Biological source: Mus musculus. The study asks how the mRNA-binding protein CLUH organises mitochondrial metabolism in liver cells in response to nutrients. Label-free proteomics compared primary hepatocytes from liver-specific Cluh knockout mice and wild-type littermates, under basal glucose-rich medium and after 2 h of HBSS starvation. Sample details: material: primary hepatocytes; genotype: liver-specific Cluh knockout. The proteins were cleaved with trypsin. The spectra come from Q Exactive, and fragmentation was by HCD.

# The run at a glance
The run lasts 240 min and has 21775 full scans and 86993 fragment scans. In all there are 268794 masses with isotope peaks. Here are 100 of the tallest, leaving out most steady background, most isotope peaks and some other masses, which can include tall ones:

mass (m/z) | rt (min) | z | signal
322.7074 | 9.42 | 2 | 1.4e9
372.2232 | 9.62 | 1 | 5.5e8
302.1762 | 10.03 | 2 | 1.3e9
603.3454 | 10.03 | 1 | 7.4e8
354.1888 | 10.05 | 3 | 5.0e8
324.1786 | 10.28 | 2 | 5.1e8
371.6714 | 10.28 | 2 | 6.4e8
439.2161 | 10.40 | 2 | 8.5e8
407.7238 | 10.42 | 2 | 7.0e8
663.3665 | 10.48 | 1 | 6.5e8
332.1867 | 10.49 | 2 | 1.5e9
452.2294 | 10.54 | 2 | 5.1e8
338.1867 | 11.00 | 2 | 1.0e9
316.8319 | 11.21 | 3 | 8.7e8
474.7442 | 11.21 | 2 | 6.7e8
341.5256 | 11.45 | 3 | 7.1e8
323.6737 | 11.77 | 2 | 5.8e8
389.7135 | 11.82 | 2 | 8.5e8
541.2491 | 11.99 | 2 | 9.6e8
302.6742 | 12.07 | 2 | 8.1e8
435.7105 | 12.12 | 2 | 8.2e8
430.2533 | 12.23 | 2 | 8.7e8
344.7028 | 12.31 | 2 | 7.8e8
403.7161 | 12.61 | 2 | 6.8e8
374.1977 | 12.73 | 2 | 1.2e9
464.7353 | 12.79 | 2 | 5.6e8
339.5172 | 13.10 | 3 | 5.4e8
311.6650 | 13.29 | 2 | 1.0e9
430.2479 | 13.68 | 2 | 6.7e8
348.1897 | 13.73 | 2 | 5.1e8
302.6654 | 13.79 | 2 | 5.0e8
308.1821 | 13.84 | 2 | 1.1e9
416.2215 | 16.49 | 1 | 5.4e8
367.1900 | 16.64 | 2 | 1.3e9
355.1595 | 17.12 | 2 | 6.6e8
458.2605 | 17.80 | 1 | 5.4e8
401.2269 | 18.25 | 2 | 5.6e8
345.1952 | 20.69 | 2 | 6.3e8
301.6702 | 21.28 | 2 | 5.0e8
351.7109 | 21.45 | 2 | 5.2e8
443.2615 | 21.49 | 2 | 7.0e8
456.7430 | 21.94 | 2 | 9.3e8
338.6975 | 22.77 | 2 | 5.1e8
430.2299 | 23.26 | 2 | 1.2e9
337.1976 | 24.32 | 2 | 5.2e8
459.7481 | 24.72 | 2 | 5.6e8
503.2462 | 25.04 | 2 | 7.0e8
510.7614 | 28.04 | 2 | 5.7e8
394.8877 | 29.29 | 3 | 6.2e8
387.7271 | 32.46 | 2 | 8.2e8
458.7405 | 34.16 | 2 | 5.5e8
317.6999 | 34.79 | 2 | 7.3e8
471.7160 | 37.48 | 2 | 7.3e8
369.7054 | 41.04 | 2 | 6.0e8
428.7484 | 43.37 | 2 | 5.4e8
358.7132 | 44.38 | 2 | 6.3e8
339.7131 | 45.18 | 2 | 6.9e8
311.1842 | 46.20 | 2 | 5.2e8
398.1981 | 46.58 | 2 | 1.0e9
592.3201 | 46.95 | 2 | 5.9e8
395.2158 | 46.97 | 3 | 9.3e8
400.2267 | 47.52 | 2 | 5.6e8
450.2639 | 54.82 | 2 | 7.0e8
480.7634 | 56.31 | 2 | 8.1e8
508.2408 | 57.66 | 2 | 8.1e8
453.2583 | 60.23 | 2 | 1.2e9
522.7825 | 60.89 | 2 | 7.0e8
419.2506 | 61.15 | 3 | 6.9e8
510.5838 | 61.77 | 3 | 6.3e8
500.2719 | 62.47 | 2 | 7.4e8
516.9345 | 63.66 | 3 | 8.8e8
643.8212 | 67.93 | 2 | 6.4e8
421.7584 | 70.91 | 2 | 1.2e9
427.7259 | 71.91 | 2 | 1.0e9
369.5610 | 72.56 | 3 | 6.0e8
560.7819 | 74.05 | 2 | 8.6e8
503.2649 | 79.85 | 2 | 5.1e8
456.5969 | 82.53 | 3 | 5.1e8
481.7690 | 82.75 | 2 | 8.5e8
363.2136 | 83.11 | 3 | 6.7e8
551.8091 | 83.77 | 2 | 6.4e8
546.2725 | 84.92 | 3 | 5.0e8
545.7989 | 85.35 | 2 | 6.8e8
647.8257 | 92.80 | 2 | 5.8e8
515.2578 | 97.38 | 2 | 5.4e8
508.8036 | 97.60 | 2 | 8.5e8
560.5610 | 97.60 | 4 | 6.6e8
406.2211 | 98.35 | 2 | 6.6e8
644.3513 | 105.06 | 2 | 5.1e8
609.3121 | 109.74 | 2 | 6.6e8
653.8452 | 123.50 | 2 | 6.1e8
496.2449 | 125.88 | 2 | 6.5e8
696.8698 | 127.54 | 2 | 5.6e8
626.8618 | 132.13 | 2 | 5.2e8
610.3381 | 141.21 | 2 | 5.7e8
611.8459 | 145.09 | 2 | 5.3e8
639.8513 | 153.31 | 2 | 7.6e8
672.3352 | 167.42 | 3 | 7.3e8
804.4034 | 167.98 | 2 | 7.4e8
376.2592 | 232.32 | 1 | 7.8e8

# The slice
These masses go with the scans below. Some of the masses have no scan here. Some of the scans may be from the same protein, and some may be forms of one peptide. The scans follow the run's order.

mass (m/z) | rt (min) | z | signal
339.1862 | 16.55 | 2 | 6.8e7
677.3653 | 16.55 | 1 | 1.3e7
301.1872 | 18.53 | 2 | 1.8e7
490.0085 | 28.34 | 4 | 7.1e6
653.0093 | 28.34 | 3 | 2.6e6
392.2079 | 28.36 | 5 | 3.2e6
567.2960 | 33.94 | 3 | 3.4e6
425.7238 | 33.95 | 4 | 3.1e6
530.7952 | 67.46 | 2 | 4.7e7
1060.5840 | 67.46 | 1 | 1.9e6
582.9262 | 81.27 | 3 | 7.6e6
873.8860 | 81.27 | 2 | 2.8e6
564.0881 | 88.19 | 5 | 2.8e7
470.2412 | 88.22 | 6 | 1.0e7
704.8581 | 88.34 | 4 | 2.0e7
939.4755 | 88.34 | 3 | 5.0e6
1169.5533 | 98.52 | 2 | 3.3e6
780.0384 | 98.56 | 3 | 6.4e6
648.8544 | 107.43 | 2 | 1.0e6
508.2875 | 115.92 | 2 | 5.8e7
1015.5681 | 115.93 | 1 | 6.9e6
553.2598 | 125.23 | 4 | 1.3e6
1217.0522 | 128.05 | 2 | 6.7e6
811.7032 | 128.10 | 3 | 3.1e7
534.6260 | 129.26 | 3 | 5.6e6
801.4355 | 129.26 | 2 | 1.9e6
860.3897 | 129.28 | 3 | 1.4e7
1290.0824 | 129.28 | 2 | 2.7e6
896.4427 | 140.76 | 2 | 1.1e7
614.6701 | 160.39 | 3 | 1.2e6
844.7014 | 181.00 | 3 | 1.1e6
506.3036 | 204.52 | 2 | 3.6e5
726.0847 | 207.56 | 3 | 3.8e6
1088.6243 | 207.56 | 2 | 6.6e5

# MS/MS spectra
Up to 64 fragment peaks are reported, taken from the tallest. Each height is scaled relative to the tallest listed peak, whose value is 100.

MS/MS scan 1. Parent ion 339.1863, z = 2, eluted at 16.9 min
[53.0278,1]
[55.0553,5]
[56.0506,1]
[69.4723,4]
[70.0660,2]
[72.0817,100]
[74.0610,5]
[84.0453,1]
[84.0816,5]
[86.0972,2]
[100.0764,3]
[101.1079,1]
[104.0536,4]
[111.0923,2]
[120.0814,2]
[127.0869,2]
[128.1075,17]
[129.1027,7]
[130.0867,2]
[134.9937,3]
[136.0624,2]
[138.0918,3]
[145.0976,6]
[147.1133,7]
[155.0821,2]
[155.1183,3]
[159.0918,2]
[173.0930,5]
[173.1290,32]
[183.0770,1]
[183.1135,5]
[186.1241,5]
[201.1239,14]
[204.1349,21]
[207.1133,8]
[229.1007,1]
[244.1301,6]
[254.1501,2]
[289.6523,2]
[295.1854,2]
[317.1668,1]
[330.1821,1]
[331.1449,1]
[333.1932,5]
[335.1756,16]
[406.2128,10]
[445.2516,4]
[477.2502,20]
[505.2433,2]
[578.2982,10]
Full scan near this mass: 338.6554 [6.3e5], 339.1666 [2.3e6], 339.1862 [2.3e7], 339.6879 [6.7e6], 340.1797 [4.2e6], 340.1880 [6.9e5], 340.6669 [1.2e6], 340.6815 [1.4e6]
Fragment assignments:
y1 +K	147.1133
y2 +G	204.1349
y3 +M	335.1756
y4 +A	406.2128
y5 +A	477.2502
y6 +T	578.2982
y6++	289.6523
b2 +VT	201.1239
y1-H2O	129.1027
y1-NH3	130.0867
y2-H2O	186.1241
y3-H2O	317.1668
b2-H2O	183.1135
b3-H2O	254.1501
a2	173.1290
precursor-H2O++	330.1821
int(TA-CO)	145.0976
int(TA-H2O)	155.0821
int(TA)	173.0930
int(TAA)	244.1301
int(AAMG)	331.1449
V immonium	72.0817
T immonium	74.0610
K-NH3 immonium	84.0816
K immonium	101.1079
M immonium	104.0536
Interpretation: VTAAMGK
Confidence in the match: 99%

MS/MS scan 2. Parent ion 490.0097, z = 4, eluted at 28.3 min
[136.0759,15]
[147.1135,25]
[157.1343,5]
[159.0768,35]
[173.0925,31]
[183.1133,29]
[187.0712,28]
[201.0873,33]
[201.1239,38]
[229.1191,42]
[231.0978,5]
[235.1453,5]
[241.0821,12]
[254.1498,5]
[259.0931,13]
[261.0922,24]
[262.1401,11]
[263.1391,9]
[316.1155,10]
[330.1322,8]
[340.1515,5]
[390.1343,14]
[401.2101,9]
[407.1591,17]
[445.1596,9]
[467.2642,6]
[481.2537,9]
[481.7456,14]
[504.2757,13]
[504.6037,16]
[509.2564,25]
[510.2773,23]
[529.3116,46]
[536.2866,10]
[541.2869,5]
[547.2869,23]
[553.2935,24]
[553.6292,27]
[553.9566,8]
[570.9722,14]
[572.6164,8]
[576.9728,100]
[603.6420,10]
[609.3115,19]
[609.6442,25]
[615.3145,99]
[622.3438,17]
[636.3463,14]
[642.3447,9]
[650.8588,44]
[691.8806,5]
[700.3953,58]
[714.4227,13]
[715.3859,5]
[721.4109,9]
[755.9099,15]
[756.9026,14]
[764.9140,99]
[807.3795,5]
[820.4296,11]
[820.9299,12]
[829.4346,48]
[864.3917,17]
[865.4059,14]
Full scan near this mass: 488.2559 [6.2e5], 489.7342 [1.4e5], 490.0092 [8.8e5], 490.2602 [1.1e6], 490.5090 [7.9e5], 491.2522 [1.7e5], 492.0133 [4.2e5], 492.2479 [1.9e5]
Fragment assignments:
y1 +K	147.1135
y4 +PRE	529.3116
y6 +GK	714.4227
y12++	650.8588
y13++ +V	700.3953
y13+++	467.2642
y14++ +E	764.9140
y14+++	510.2773
y15++ +E	829.4346
y15+++	553.2935
y16+++ +A	576.9728
y17+++ +D	615.3145
b2 +LD	229.1191
b15+++	509.2564
y12-NH3++	642.3447
y13-NH3++	691.8806
y14-H2O++	755.9099
y15-H2O++	820.4296
y15-NH3++	820.9299
a2	201.1239
int(GT)	159.0768
int(AE-CO)	173.0925
int(DA)	187.0712
int(AE)	201.0873
int(EE-CO)	231.0978
int(EE-H2O)	241.0821
int(EE)	259.0931
int(DAE)	316.1155
int(AEE)	330.1322
int(DAEE)	445.1596
y15+++ isotope	553.6292
Interpretation: LDAEEVSRGQGTGKPREK
Confidence in the match: 99%

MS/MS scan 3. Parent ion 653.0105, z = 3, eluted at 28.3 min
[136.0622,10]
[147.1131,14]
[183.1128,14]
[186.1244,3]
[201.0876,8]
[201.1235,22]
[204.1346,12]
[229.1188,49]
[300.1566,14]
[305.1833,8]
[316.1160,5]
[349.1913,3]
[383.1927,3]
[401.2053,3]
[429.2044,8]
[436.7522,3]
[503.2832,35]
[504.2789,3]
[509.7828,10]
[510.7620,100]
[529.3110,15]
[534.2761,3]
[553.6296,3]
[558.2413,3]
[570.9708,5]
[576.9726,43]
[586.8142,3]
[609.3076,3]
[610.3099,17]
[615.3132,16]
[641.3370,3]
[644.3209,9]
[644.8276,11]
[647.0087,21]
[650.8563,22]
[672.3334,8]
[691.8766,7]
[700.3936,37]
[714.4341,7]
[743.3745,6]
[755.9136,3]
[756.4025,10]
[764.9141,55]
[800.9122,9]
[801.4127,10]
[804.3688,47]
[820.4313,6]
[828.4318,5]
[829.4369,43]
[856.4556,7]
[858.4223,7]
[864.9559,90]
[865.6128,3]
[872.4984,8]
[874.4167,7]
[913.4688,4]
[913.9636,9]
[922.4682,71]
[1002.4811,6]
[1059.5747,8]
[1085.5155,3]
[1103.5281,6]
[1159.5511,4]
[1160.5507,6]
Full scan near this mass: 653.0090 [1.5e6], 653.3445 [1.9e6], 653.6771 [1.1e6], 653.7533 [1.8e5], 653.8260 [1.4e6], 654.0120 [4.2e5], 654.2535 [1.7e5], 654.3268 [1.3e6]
The same neutral mass as scan 2, at another charge and at about the same time. Shared peaks include scan 2's y4, y6, y12++, y13++, y14++, y15++, y16+++ and y17+++.
Fragment assignments:
y1 +K	147.1131
y4 +PRE	529.3110
y6 +GK	714.4341
y8 +GT	872.4984
y8++	436.7522
y12++	650.8563
y13++ +V	700.3936
y14++ +E	764.9141
y15++ +E	829.4369
y16++ +A	864.9559
y16+++	576.9726
y17++ +D	922.4682
y17+++	615.3132
b2 +LD	229.1188
b3 +A	300.1566
b5 +EE	558.2413
b10	1085.5155
y13-NH3++	691.8766
y14-H2O++	755.9136
y14-NH3++	756.4025
y15-H2O++	820.4313
y17-H2O++	913.4688
y17-NH3++	913.9636
a2	201.1235
precursor-H2O+++	647.0087
int(GK)	186.1244
int(AE)	201.0876
int(DAE)	316.1160
Interpretation: LDAEEVSRGQGTGKPREK
Confidence in the match: 99%

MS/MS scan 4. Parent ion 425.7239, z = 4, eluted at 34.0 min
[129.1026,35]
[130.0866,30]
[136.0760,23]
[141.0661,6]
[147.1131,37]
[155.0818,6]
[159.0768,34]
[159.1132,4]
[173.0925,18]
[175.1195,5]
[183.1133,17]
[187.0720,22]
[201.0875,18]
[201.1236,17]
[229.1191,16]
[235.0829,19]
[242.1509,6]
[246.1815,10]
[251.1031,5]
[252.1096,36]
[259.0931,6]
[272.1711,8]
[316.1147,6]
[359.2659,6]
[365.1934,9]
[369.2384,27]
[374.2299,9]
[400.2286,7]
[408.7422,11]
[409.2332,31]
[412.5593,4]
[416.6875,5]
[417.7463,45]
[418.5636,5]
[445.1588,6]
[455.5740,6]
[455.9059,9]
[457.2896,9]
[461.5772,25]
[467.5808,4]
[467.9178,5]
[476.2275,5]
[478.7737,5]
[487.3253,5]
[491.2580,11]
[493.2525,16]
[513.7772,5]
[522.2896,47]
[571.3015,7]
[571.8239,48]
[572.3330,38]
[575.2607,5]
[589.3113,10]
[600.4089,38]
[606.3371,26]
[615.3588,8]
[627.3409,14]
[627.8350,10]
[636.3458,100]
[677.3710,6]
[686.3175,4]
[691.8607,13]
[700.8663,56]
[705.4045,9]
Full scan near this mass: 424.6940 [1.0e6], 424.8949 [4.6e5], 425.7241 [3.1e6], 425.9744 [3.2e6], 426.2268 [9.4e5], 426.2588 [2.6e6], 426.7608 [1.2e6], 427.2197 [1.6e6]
Relative to scan 3, the neutral mass is about 257.14 Da lighter. Recurring here: that scan's b2. Shifted by that mass, divided by the ion's charge: that scan's y4 to 272.1711 (y2 here), y6 to 457.2896 (y4 here), y8 to 615.3588 (y6 here), y12++ to 522.2896 (y10++ here), y13++ to 571.8239 (y11++ here).
Fragment assignments:
y1 +R	175.1195
y2 +P	272.1711
y4 +GK	457.2896
y6 +GT	615.3588
y9++ +RGQ	478.7737
y10++ +S	522.2896
y11++ +V	571.8239
y12++ +E	636.3458
y13++ +E	700.8663
y13+++	467.5808
y14+++ +A	491.2580
b2 +LD	229.1191
y10-NH3++	513.7772
y12-H2O++	627.3409
y12-NH3++	627.8350
y13-H2O++	691.8607
a2	201.1236
int(DAE)	316.1147
int(VSRG)	400.2286
int(DAEE)	445.1588
y13+++ isotope	467.9178
Interpretation: LDAEEVSRGQGTGKPR
Confidence in the match: 99%
Probably mixed in: NHIQLVK (2+), giving y1 147.1131, y2 246.1815, b2 252.1096, y3 359.2659, b3 365.1934, y4 487.3253, b4 493.2525, y5 600.4089, b5 606.3371, b6 705.4045

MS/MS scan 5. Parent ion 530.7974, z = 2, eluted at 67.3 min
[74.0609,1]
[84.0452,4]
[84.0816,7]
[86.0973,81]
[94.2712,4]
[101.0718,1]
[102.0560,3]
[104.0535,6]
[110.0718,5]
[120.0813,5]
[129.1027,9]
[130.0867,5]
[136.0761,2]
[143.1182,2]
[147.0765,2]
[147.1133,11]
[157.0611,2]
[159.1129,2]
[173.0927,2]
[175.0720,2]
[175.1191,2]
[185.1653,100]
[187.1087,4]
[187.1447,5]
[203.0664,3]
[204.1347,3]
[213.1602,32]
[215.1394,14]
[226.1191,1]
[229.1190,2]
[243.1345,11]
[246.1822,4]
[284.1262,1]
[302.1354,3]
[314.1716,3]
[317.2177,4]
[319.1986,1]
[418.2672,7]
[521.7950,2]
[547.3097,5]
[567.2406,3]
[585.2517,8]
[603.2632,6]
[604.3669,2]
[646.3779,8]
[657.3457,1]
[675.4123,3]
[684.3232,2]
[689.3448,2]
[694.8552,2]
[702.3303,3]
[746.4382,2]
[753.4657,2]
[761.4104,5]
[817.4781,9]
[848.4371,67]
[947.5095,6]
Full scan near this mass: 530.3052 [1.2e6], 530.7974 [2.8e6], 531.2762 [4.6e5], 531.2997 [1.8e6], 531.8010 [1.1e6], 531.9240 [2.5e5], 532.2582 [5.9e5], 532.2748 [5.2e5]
Fragment assignments:
y1 +K	147.1133
y2 +V	246.1822
y3 +A	317.2177
y4 +T	418.2672
y5 +Q(deam)	547.3097
y6 +V	646.3779
y7 +D	761.4104
y8 +S	848.4371
y9 +V	947.5095
b2 +LV	213.1602
y1-H2O	129.1027
y1-NH3	130.0867
a2	185.1653
precursor-H2O++	521.7950
int(VS-CO)	159.1129
int(TA)	173.0927
int(SD-CO)	175.0720
int(VS)	187.1087
int(SD)	203.0664
int(VQ(deam))	229.1190
int(VSD-H2O)	284.1262
int(VSD)	302.1354
T immonium	74.0609
K-NH3 immonium	84.0816
L/I immonium	86.0973
Interpretation: LVSDVQ(deam)TAVK
Confidence in the match: 99%

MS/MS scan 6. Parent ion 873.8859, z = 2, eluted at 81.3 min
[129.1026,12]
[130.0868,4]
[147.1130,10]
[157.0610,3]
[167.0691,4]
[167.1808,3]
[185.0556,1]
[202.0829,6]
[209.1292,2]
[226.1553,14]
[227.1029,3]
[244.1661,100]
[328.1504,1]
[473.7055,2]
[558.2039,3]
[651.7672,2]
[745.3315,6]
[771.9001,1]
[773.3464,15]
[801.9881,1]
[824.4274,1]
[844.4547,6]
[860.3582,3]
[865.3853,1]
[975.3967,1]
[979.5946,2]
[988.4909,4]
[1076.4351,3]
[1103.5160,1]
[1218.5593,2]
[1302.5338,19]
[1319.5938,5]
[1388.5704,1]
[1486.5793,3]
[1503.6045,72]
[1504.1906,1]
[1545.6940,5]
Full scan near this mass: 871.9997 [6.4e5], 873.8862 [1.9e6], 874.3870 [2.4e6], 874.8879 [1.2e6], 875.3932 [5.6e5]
Fragment assignments:
y1 +K	147.1130
y2 +P	244.1661
y7	988.4909
y8 +D	1103.5160
y10 +TD	1319.5938
y12 +PE	1545.6940
y12++	773.3464
b2 +SN	202.0829
b11	1388.5704
b12 +D	1503.6045
y1-H2O	129.1026
y1-NH3	130.0868
y2-H2O	226.1553
b2-NH3	185.0556
b12-NH3	1486.5793
int(PE)	227.1029
int(PET)	328.1504
int(PETDD)	558.2039
Interpretation: SNPETDDYRYFDPK
Confidence in the match: 99%

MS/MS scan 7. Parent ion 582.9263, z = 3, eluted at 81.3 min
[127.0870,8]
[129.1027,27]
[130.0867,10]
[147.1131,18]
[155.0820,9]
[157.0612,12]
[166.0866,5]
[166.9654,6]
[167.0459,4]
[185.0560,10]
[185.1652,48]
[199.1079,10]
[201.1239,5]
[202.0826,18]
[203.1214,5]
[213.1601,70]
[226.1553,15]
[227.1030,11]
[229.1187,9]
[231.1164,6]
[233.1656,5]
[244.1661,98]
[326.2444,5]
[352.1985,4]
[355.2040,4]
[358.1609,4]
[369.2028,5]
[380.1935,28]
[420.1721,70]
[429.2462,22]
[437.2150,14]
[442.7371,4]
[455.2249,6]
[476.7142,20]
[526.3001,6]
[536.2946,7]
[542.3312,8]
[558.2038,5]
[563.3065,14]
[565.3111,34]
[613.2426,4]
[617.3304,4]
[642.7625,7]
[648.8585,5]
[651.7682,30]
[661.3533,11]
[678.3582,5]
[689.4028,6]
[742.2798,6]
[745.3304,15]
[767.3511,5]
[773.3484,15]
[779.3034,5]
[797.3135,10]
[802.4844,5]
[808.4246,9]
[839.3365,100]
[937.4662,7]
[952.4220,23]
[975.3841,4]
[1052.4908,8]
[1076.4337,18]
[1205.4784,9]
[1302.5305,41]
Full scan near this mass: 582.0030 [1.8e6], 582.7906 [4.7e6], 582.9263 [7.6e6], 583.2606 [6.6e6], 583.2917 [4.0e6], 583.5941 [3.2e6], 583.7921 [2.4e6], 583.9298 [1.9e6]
Same neutral mass as scan 6, at another charge and at about the same time. Shared peaks include scan 6's b2, y1, y2 and y12++.
Fragment assignments:
y1 +K	147.1131
y2 +P	244.1661
y12++	773.3484
b2 +SN	202.0826
y1-H2O	129.1027
y1-NH3	130.0867
y2-H2O	226.1553
b2-NH3	185.0560
Interpretation: SNPETDDYRYFDPK
Confidence in the match: 60%
Alternatives: other (40%)

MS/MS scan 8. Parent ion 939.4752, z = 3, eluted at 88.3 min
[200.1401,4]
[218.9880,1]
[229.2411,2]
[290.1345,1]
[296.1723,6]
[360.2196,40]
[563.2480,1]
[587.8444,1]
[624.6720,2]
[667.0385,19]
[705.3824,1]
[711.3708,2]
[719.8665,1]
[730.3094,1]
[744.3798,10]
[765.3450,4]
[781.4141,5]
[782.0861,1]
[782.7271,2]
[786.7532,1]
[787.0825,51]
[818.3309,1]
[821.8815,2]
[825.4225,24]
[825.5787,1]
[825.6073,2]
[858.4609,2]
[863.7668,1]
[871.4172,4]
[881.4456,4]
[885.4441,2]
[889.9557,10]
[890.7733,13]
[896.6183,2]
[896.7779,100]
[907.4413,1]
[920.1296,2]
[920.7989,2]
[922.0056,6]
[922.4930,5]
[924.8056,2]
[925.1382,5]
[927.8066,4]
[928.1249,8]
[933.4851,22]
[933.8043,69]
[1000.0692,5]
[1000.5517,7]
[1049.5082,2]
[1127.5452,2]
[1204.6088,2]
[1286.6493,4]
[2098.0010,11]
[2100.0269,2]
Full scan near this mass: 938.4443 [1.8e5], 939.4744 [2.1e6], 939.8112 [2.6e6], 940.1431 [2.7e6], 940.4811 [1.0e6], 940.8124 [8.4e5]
Fragment assignments:
y5++	360.2196
y10++	587.8444
y16++	922.0056
y17++ +R	1000.0692
y23+++	863.7668
b8	818.3309
b14++	765.3450
b15++ +L	821.8815
b16++ +V	871.4172
b20	2098.0010
b20++	1049.5082
b21++ +R	1127.5452
y23-NH3++	1286.6493
a2	200.1401
precursor-H2O+++	933.4851
precursor-NH3+++	933.8043
Interpretation: NIDDGTSDRPYSHALVAGIDRYPRK
Confidence in the match: 90%

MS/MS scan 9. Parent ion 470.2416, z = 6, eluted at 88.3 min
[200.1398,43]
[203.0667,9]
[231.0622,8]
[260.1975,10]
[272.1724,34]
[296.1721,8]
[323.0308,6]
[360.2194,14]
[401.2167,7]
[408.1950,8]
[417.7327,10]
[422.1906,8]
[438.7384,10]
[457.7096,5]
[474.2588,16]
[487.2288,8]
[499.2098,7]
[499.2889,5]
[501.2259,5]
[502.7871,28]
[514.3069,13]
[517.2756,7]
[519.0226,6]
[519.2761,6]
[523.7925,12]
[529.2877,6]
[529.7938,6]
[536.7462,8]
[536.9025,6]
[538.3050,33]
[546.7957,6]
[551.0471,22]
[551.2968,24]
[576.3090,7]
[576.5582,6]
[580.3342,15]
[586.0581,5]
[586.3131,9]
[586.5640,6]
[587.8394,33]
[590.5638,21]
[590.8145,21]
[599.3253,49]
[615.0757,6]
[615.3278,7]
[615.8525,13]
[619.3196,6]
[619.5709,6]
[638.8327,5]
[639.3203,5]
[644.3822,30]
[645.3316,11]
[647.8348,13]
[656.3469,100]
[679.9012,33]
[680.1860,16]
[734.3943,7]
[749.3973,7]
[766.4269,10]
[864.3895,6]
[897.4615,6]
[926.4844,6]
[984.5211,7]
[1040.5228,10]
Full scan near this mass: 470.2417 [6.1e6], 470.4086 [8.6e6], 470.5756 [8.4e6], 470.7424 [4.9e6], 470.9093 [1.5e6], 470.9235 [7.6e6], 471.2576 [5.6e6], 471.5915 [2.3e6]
Fragment assignments:
y5++	360.2194
y6++ +D	417.7327
y8++ +GI	502.7871
y9++ +A	538.3050
y10++ +V	587.8394
y11++ +L	644.3822
y12++ +A	679.9012
y13+++ +H	499.2889
y19+++	734.3943
y9-NH3++	529.7938
a2	200.1398
Interpretation: NIDDGTSDRPYSHALVAGIDRYPRK
Confidence in the match: 90%
Probably mixed in: VNGRPLEMIEPR (3+), giving y2 272.1724, y3 401.2167, b7 766.4269, b8 897.4615, y8 984.5211

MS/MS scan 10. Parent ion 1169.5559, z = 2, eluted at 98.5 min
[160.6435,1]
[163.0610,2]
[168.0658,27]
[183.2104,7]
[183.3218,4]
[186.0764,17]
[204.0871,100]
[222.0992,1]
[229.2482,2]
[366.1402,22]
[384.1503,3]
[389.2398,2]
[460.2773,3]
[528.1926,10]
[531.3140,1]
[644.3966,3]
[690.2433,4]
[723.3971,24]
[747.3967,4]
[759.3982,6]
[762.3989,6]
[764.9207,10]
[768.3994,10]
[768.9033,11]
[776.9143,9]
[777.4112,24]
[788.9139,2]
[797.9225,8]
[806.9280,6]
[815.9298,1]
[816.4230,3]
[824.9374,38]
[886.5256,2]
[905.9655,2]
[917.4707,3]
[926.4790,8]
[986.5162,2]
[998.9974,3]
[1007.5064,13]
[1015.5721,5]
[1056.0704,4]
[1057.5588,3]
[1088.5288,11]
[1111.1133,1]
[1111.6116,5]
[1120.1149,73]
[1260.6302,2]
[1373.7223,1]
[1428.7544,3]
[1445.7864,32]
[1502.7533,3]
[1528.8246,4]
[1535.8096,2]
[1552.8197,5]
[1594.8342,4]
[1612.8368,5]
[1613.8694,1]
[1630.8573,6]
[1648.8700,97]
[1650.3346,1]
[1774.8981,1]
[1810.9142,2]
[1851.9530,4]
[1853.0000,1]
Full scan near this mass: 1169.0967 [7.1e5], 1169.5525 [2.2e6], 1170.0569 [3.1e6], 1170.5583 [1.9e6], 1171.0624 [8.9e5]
Fragment assignments:
y3 +LEK	389.2398
y4 +A	460.2773
y5 +A	531.3140
y6 +L	644.3966
y8 +EI	886.5256
y9 +E	1015.5721
b9	986.5162
b10 +A	1057.5588
HexNAc-2H2O oxonium	168.0658
HexNAc-H2O oxonium	186.0764
HexNAc oxonium	204.0871
HexHexNAc oxonium	366.1402
Hex2HexNAc oxonium	528.1926
Y0++	723.3971
Y1++	824.9374
Y2++	926.4790
Y3++	1007.5064
Y4++	1088.5288
Y0	1445.7864
Y1	1648.8700
Y2	1851.9530
Interpretation: N(HexNAc2Hex3)STKEEILAALEK
Confidence in the match: 90%

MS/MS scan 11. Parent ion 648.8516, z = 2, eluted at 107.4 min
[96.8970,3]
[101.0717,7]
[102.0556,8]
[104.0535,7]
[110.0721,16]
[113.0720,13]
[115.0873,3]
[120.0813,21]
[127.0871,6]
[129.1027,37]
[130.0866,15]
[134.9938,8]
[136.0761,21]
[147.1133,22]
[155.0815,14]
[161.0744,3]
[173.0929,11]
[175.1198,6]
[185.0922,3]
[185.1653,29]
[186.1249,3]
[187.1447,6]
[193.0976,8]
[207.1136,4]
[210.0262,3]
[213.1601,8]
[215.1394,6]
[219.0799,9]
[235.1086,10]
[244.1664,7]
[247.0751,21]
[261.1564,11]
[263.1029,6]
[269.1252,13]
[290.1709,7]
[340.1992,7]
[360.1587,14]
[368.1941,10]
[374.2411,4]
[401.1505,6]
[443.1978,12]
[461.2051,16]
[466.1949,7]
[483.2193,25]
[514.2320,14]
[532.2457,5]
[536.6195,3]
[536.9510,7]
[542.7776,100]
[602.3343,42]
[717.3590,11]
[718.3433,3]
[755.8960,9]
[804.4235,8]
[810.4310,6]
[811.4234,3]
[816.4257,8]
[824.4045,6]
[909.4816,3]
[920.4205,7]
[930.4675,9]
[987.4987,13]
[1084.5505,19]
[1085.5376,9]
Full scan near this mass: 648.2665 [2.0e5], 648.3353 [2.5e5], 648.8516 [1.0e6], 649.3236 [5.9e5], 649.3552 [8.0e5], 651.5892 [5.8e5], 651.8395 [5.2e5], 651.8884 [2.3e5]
Fragment assignments:
y1 +K	147.1133
y2 +N	261.1564
y3 +L	374.2411
y5 +PM	602.3343
y6 +D	717.3590
y7 +V	816.4257
y8 +N	930.4675
y9 +G	987.4987
y10 +P	1084.5505
y10++	542.7776
b2 +LV	213.1601
y1-H2O	129.1027
y1-NH3	130.0866
a2	185.1653
int(PGN)	269.1252
int(VPGN)	368.1941
int(VDPM)	443.1978
int(PGNVD)	483.2193
M immonium	104.0535
Interpretation: LVPGNVDPMLNK
Confidence in the match: 99%

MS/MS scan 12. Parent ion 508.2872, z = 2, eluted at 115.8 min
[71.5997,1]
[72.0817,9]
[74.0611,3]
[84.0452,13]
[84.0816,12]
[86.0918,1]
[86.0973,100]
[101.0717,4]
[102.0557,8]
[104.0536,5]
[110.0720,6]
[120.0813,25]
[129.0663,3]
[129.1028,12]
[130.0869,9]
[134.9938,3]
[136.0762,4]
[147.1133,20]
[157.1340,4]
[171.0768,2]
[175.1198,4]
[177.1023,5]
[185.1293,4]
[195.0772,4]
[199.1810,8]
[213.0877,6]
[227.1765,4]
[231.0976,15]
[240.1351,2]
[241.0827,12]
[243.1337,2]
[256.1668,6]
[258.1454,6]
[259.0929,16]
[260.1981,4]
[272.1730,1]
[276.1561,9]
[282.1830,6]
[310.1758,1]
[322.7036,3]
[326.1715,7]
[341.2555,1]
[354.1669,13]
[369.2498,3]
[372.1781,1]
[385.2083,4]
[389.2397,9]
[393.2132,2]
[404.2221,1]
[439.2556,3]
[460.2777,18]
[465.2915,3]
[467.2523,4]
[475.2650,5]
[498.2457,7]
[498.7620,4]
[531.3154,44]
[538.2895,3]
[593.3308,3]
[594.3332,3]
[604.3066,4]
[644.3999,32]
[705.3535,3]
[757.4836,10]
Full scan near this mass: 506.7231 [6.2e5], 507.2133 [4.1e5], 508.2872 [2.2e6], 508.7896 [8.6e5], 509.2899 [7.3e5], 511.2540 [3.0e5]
Fragment assignments:
y1 +K	147.1133
y2 +E	276.1561
y3 +L	389.2397
y4 +A	460.2777
y5 +A	531.3154
y6 +L	644.3999
y6++	322.7036
y7 +I	757.4836
b2 +EE	259.0929
b3 +I	372.1781
y1-H2O	129.1028
y1-NH3	130.0869
y2-H2O	258.1454
b2-H2O	241.0827
b3-H2O	354.1669
b4-H2O	467.2523
b5-H2O	538.2895
a1	102.0557
a2	231.0976
int(LA-CO)	157.1340
int(LA)	185.1293
int(IL-CO)	199.1810
int(IL)	227.1765
int(EI)	243.1337
int(LAA)	256.1668
int(ILAA)	369.2498
int(AALE)	385.2083
E-H2O immonium	84.0452
K-NH3 immonium	84.0816
L/I immonium	86.0973
Interpretation: EEILAALEK
Confidence in the match: 99%

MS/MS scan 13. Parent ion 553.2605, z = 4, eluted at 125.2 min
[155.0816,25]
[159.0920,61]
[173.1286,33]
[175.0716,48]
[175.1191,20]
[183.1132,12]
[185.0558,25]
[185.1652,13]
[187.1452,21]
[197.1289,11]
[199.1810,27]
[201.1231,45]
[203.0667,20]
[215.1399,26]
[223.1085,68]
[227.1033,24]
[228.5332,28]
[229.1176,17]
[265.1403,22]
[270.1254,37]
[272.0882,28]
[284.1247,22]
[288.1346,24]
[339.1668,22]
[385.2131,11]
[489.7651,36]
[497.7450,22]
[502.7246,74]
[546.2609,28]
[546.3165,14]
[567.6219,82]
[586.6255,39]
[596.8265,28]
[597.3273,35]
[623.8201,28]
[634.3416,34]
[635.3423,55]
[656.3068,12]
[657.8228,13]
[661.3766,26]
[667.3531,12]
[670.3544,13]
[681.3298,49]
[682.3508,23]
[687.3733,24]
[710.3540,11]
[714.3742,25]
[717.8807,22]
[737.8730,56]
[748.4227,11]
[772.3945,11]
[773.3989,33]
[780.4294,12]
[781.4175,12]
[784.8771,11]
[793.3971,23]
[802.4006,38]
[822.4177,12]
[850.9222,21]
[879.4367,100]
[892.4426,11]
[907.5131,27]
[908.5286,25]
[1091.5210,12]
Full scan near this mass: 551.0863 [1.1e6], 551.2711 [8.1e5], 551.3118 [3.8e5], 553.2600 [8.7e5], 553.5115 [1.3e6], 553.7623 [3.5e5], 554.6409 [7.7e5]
Fragment assignments:
y5	661.3766
y7 +FV	907.5131
y10++ +SHD	623.8201
y11++ +D	681.3298
y12++ +I	737.8730
y13++ +E	802.4006
y14++ +P	850.9222
y14+++	567.6219
y15++ +G	879.4367
y15+++	586.6255
b2 +DS	203.0667
y13-H2O++	793.3971
b2-H2O	185.0558
b3-H2O	272.0882
a2	175.0716
int(GPE)	284.1247
Interpretation: DSSYGPEIDSHDFVLRMNK
Confidence in the match: 99%

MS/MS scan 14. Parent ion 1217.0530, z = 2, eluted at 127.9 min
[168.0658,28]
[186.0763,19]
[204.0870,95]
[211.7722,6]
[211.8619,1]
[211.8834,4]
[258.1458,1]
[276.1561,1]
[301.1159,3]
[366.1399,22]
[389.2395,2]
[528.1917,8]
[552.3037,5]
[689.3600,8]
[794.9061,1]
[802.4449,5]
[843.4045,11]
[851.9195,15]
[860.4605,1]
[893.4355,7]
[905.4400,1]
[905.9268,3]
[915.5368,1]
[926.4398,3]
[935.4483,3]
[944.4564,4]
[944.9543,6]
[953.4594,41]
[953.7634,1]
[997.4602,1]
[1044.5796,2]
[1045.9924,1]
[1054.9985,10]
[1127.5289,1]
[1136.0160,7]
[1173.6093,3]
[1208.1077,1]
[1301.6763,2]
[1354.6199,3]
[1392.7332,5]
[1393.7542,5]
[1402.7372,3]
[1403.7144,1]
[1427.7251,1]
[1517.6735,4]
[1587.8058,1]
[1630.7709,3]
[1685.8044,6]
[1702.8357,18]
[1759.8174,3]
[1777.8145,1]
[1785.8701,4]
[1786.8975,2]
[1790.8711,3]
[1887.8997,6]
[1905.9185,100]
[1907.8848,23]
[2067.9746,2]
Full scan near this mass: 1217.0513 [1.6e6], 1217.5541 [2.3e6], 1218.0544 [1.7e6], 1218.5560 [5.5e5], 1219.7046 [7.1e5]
Fragment assignments:
y2 +EK	276.1561
y3 +L	389.2395
y4 +Y	552.3037
y5 +H	689.3600
y6 +L	802.4449
y7 +I	915.5368
y8 +E	1044.5796
y9 +E	1173.6093
y10 +Q	1301.6763
y11 +T	1402.7372
y13 +NA	1587.8058
b3 +DNA	301.1159
y2-H2O	258.1458
b9-NH3	997.4602
HexNAc-2H2O oxonium	168.0658
HexNAc-H2O oxonium	186.0763
HexNAc oxonium	204.0870
HexHexNAc oxonium	366.1399
Hex2HexNAc oxonium	528.1917
Y0++	851.9195
Y1++	953.4594
Y2++	1054.9985
Y3++	1136.0160
Y0	1702.8357
Y1	1905.9185
Interpretation: DN(HexNAc2Hex2)ATQEEILHYLEK
Confidence in the match: 90%

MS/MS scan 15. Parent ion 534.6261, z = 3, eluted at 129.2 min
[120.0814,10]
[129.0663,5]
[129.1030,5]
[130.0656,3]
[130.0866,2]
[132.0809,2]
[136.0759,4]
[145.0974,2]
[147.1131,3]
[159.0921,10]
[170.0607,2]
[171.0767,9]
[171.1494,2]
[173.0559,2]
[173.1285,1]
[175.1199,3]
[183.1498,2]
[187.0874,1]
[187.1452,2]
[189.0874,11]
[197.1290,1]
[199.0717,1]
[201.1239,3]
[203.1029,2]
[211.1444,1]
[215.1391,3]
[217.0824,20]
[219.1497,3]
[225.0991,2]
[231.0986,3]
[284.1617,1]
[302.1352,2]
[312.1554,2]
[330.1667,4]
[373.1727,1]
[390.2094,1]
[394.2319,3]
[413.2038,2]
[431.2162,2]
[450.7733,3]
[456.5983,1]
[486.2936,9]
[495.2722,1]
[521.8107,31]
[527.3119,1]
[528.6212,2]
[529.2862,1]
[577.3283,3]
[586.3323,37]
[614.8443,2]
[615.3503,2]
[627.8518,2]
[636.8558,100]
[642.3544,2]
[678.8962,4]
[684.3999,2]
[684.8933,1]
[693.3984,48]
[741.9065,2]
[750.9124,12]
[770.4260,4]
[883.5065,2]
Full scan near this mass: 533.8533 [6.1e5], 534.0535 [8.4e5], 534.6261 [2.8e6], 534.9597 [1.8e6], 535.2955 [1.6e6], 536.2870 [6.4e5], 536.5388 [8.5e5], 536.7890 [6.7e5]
Fragment assignments:
y1 +R	175.1199
y3 +QS	390.2094
y7++	394.2319
y8++ +L	450.7733
y9++ +A	486.2936
y10++ +A	521.8107
y11++ +E	586.3323
y12++ +T	636.8558
y13++ +I	693.3984
y14++ +D	750.9124
b2 +TD	217.0824
b3 +I	330.1667
b4 +T	431.2162
y4-NH3	529.2862
y7-NH3	770.4260
y8-NH3	883.5065
y11-H2O++	577.3283
y12-H2O++	627.8518
y13-H2O++	684.3999
y14-H2O++	741.9065
b2-H2O	199.0717
b3-H2O	312.1554
b4-H2O	413.2038
a2	189.0874
precursor-H2O+++	528.6212
int(GA)	129.0663
int(IT-CO)	187.1452
int(IT-H2O)	197.1290
int(TE-CO)	203.1029
int(IT)	215.1391
int(TE)	231.0986
int(TEA)	302.1352
int(TEAA)	373.1727
Interpretation: TDITEAALGALRQSR
Confidence in the match: 99%

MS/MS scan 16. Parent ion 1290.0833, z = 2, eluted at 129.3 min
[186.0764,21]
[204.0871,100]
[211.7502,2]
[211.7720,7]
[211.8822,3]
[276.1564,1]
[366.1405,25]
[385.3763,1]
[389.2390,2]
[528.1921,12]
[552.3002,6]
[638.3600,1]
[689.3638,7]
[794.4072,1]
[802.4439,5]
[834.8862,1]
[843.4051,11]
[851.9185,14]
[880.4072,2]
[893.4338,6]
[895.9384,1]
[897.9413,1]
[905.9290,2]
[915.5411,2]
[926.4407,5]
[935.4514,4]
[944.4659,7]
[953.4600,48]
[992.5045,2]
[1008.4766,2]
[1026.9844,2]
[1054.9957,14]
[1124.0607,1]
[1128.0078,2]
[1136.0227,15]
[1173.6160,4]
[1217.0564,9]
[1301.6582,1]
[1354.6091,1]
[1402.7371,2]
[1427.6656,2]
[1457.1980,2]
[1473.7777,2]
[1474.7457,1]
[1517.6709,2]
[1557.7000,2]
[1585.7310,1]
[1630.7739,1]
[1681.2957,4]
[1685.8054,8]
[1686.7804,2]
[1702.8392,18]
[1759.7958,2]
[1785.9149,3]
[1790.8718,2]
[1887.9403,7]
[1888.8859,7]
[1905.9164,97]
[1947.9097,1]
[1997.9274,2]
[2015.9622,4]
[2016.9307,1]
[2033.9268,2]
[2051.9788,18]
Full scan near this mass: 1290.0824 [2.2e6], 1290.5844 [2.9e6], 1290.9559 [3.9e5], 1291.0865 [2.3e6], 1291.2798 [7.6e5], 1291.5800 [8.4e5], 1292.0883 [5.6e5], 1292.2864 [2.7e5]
Fragment assignments:
y2 +EK	276.1564
y3 +L	389.2390
y4 +Y	552.3002
y5 +H	689.3638
y6 +L	802.4439
y7 +I	915.5411
y9 +EE	1173.6160
y10 +Q	1301.6582
y11 +T	1402.7371
y12 +A	1473.7777
y13++ +N	794.4072
b12	1427.6656
HexNAc-H2O oxonium	186.0764
HexNAc oxonium	204.0871
HexHexNAc oxonium	366.1405
Hex2HexNAc oxonium	528.1921
Y0++	851.9185
Y1++	953.4600
Y2++	1054.9957
Y2+Fuc++	1128.0078
Y3++	1136.0227
Y4++	1217.0564
Y0	1702.8392
Y1	1905.9164
Y1+Fuc	2051.9788
Interpretation: DN(HexNAc2Hex2Fuc1)ATQEEILHYLEK
Confidence in the match: 90%

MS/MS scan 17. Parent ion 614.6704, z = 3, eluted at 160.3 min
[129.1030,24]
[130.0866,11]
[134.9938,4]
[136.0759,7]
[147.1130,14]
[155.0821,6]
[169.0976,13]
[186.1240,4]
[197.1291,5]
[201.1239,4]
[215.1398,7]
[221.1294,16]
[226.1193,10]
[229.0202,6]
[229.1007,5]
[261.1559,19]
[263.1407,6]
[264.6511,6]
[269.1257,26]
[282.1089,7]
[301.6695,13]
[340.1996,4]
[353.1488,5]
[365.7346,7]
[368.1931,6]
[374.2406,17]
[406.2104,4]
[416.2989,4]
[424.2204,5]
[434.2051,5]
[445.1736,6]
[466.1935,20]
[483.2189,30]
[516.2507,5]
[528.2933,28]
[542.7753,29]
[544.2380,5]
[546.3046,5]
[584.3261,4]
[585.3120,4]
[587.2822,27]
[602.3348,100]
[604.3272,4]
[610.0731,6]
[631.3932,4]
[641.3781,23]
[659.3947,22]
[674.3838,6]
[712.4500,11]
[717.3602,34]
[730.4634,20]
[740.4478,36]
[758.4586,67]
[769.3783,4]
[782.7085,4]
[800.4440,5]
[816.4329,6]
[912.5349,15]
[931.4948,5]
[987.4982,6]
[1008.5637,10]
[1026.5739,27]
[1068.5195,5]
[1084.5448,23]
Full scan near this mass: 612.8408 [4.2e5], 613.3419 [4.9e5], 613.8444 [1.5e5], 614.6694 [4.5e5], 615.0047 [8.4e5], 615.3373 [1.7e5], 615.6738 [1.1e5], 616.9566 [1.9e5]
Relative to scan 11, the neutral mass is about 545.30 Da heavier. Shared peaks include scan 11's y2, y3, y5, y6, y7, y9, y10 and y10++. Moved by the same mass: that scan's b2 to 758.4586 (b6 here).
Fragment assignments:
y1 +K	147.1130
y2 +N	261.1559
y3 +L	374.2406
y5 +PM	602.3348
y5++	301.6695
y6 +D	717.3602
y7 +V	816.4329
y9 +GN	987.4982
y10 +P	1084.5448
y10++	542.7753
y14++	800.4440
b4	546.3046
b5 +L	659.3947
b6 +V	758.4586
b8 +PG	912.5349
b9 +N	1026.5739
y1-H2O	129.1030
y1-NH3	130.0866
y5-NH3	585.3120
b4-H2O	528.2933
b4-H2O++	264.6511
b5-H2O	641.3781
b6-H2O	740.4478
b9-H2O	1008.5637
a2	215.1398
a5	631.3932
a6	730.4634
int(PG)	155.0821
int(VP)	197.1291
int(PM)	229.1007
int(PGN)	269.1257
int(VPGN)	368.1931
int(PGNVD)	483.2189
Interpretation: ELFRLVPGNVDPMLNK
Confidence in the match: 99%

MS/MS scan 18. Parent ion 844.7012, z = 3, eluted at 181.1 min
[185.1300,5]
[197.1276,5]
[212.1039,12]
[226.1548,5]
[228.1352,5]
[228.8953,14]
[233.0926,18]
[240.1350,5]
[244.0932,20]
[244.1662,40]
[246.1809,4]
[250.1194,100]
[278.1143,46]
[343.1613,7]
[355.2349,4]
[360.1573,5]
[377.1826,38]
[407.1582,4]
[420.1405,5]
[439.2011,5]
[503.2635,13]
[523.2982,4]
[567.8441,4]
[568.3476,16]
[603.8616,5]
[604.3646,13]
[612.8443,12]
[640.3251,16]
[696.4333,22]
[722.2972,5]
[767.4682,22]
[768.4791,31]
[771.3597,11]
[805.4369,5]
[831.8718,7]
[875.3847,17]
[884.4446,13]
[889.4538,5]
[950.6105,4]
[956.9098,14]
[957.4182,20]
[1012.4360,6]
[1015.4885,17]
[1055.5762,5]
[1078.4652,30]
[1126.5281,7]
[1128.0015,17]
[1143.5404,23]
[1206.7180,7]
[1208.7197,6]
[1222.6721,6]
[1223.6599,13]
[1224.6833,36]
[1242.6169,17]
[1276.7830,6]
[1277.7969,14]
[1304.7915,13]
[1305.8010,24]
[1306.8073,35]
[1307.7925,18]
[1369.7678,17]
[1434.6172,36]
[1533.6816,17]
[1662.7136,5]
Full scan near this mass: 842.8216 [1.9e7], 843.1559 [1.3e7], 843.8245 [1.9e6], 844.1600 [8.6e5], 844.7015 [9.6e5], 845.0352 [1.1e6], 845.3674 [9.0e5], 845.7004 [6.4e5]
Fragment assignments:
y2 +PK	244.1662
y4 +MQ	503.2635
y5 +H	640.3251
y11	1434.6172
y12 +V	1533.6816
y13++ +E	831.8718
y14++ +S	875.3847
y15++ +Y	956.9098
y17++ +DQ	1078.4652
y18++ +V	1128.0015
b2 +NY	278.1143
b3 +V	377.1826
y2-H2O	226.1548
y16-NH3++	1012.4360
b3-NH3	360.1573
a2	250.1194
int(VQ)	228.1352
int(DQ)	244.0932
int(VDQ)	343.1613
int(DQY)	407.1582
y15++ isotope	957.4182
Interpretation: NYVDQYSEVC(cam)VQM(ox)LM(ox)HMQPK
Confidence in the match: 90%

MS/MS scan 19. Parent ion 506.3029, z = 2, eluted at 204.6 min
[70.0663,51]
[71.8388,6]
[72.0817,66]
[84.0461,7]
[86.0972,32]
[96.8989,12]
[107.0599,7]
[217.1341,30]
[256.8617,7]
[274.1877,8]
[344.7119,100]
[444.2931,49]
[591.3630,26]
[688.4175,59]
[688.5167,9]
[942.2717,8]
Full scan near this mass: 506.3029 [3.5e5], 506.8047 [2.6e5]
Fragment assignments:
y2 +VR	274.1877
y4 +GL	444.2931
y5 +F	591.3630
y6 +P	688.4175
y6++	344.7119
a1	84.0461
P immonium	70.0663
V immonium	72.0817
L/I immonium	86.0972
Interpretation: (pyro)-QLVPFGLVR
Confidence in the match: 99%

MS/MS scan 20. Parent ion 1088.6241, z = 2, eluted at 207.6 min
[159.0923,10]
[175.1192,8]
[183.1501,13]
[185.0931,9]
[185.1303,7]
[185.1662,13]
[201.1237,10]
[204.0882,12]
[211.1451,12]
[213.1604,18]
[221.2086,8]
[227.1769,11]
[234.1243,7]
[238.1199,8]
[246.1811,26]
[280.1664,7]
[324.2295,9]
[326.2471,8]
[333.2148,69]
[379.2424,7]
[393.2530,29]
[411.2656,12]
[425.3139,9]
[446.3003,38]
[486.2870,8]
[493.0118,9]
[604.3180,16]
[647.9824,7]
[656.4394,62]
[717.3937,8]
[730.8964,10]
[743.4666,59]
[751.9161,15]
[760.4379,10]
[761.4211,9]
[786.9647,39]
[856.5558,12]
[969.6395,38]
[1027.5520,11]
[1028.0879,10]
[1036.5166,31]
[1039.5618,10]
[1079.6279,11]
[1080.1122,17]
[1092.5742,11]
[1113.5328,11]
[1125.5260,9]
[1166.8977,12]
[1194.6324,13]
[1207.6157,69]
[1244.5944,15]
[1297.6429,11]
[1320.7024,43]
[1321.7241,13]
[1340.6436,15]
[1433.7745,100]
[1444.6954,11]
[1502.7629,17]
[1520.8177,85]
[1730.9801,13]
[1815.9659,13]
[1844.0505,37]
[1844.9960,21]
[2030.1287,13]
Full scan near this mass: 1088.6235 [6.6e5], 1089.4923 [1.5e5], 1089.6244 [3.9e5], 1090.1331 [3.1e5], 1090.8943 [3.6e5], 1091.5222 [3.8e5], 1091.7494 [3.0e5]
Fragment assignments:
y2 +VK	246.1811
y3 +S	333.2148
y4 +L	446.3003
y6 +PL	656.4394
y7 +S	743.4666
y8 +I	856.5558
y9 +I	969.6395
y14++	786.9647
b2 +VL	213.1604
b3 +I	326.2471
b6 +YDR	760.4379
b9 +FGQ	1092.5742
b10 +D	1207.6157
b10++	604.3180
b11 +I	1320.7024
b12 +I	1433.7745
b12++	717.3937
b13 +S	1520.8177
b15 +PL	1730.9801
b16 +L	1844.0505
b18 +SV	2030.1287
b13-H2O++	751.9161
a2	185.1662
precursor-H2O++	1079.6279
precursor-NH3++	1080.1122
int(PL-CO)	183.1501
int(SP)	185.0931
int(IS)	201.1237
int(PL)	211.1451
int(LI)	227.1769
int(PLL)	324.2295
int(IISP)	411.2656
Interpretation: VLIYDRFGQDIISPLLSVK
Confidence in the match: 99%

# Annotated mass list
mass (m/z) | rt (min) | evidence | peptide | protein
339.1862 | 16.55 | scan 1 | VTAAMGK | Rpl27
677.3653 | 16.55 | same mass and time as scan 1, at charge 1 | VTAAMGK | Rpl27
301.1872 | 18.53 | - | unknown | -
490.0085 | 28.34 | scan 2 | LDAEEVSRGQGTGKPREK | Fdxr
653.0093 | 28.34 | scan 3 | LDAEEVSRGQGTGKPREK | Fdxr
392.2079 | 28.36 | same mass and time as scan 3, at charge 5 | LDAEEVSRGQGTGKPREK | Fdxr
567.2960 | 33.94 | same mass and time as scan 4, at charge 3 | LDAEEVSRGQGTGKPR | Fdxr
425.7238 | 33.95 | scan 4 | LDAEEVSRGQGTGKPR | Fdxr
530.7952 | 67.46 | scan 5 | LVSDVQ(deam)TAVK | Psap
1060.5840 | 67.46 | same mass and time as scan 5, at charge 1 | LVSDVQ(deam)TAVK | Psap
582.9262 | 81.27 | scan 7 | SNPETDDYRYFDPK (uncertain) | Scfd1, if the peptide is right
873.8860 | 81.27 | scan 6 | SNPETDDYRYFDPK | Scfd1
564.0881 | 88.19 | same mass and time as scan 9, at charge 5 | NIDDGTSDRPYSHALVAGIDRYPRK | Rpl27
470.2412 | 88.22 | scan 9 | NIDDGTSDRPYSHALVAGIDRYPRK | Rpl27
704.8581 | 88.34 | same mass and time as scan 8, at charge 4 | NIDDGTSDRPYSHALVAGIDRYPRK | Rpl27
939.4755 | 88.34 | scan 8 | NIDDGTSDRPYSHALVAGIDRYPRK | Rpl27
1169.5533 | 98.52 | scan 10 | N(HexNAc2Hex3)STKEEILAALEK | Psap
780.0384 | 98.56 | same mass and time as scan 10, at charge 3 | N(HexNAc2Hex3)STKEEILAALEK | Psap
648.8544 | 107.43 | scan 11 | LVPGNVDPMLNK | St3gal1
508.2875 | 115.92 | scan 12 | EEILAALEK | Psap
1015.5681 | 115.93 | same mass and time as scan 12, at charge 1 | EEILAALEK | Psap
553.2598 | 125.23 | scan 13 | DSSYGPEIDSHDFVLRMNK | St3gal1
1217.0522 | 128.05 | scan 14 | DN(HexNAc2Hex2)ATQEEILHYLEK | Psap
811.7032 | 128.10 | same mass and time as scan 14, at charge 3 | DN(HexNAc2Hex2)ATQEEILHYLEK | Psap
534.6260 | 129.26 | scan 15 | TDITEAALGALRQSR | Fdxr
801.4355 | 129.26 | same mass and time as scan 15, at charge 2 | TDITEAALGALRQSR | Fdxr
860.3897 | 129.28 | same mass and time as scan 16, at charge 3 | DN(HexNAc2Hex2Fuc1)ATQEEILHYLEK | Psap
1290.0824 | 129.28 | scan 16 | DN(HexNAc2Hex2Fuc1)ATQEEILHYLEK | Psap
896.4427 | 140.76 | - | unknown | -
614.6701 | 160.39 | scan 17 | ELFRLVPGNVDPMLNK | St3gal1
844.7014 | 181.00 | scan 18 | NYVDQYSEVC(cam)VQM(ox)LM(ox)HMQPK | a variant or close relative of Psap
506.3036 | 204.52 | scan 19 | (pyro)-QLVPFGLVR | Fdxr
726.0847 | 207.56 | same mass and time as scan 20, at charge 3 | VLIYDRFGQDIISPLLSVK | Scfd1
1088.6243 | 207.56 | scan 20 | VLIYDRFGQDIISPLLSVK | Scfd1

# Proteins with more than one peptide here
- Scans 1, 8 and 9: 2 peptides of Large ribosomal subunit protein eL27 (Rpl27, P61358). These scans cover residues 28-59 of its 136 residues.
- Scans 2, 3, 4, 15 and 19: 4 peptides of NADPH:adrenodoxin oxidoreductase, mitochondrial (Fdxr, Q61578). These scans cover residues 74-82, 208-222 and 464-481 of its 494 residues.
- Scans 5, 10, 12, 14, 16 and 18: 5 peptides of Prosaposin (Psap, Q61207) or of its close relatives.
- Scans 6 and 20: 2 peptides of Sec1 family domain-containing protein 1 (Scfd1, Q8BRF7). These scans cover residues 42-60 and 556-569 of its 639 residues. Scan 7 may belong here too.
- Scans 11, 13 and 17: 3 peptides of CMP-N-acetylneuraminate-beta-galactosamide-alpha-2,3-sialyltransferase 1 (St3gal1, P54751). These scans cover residues 116-131 and 150-168 of its 337 residues.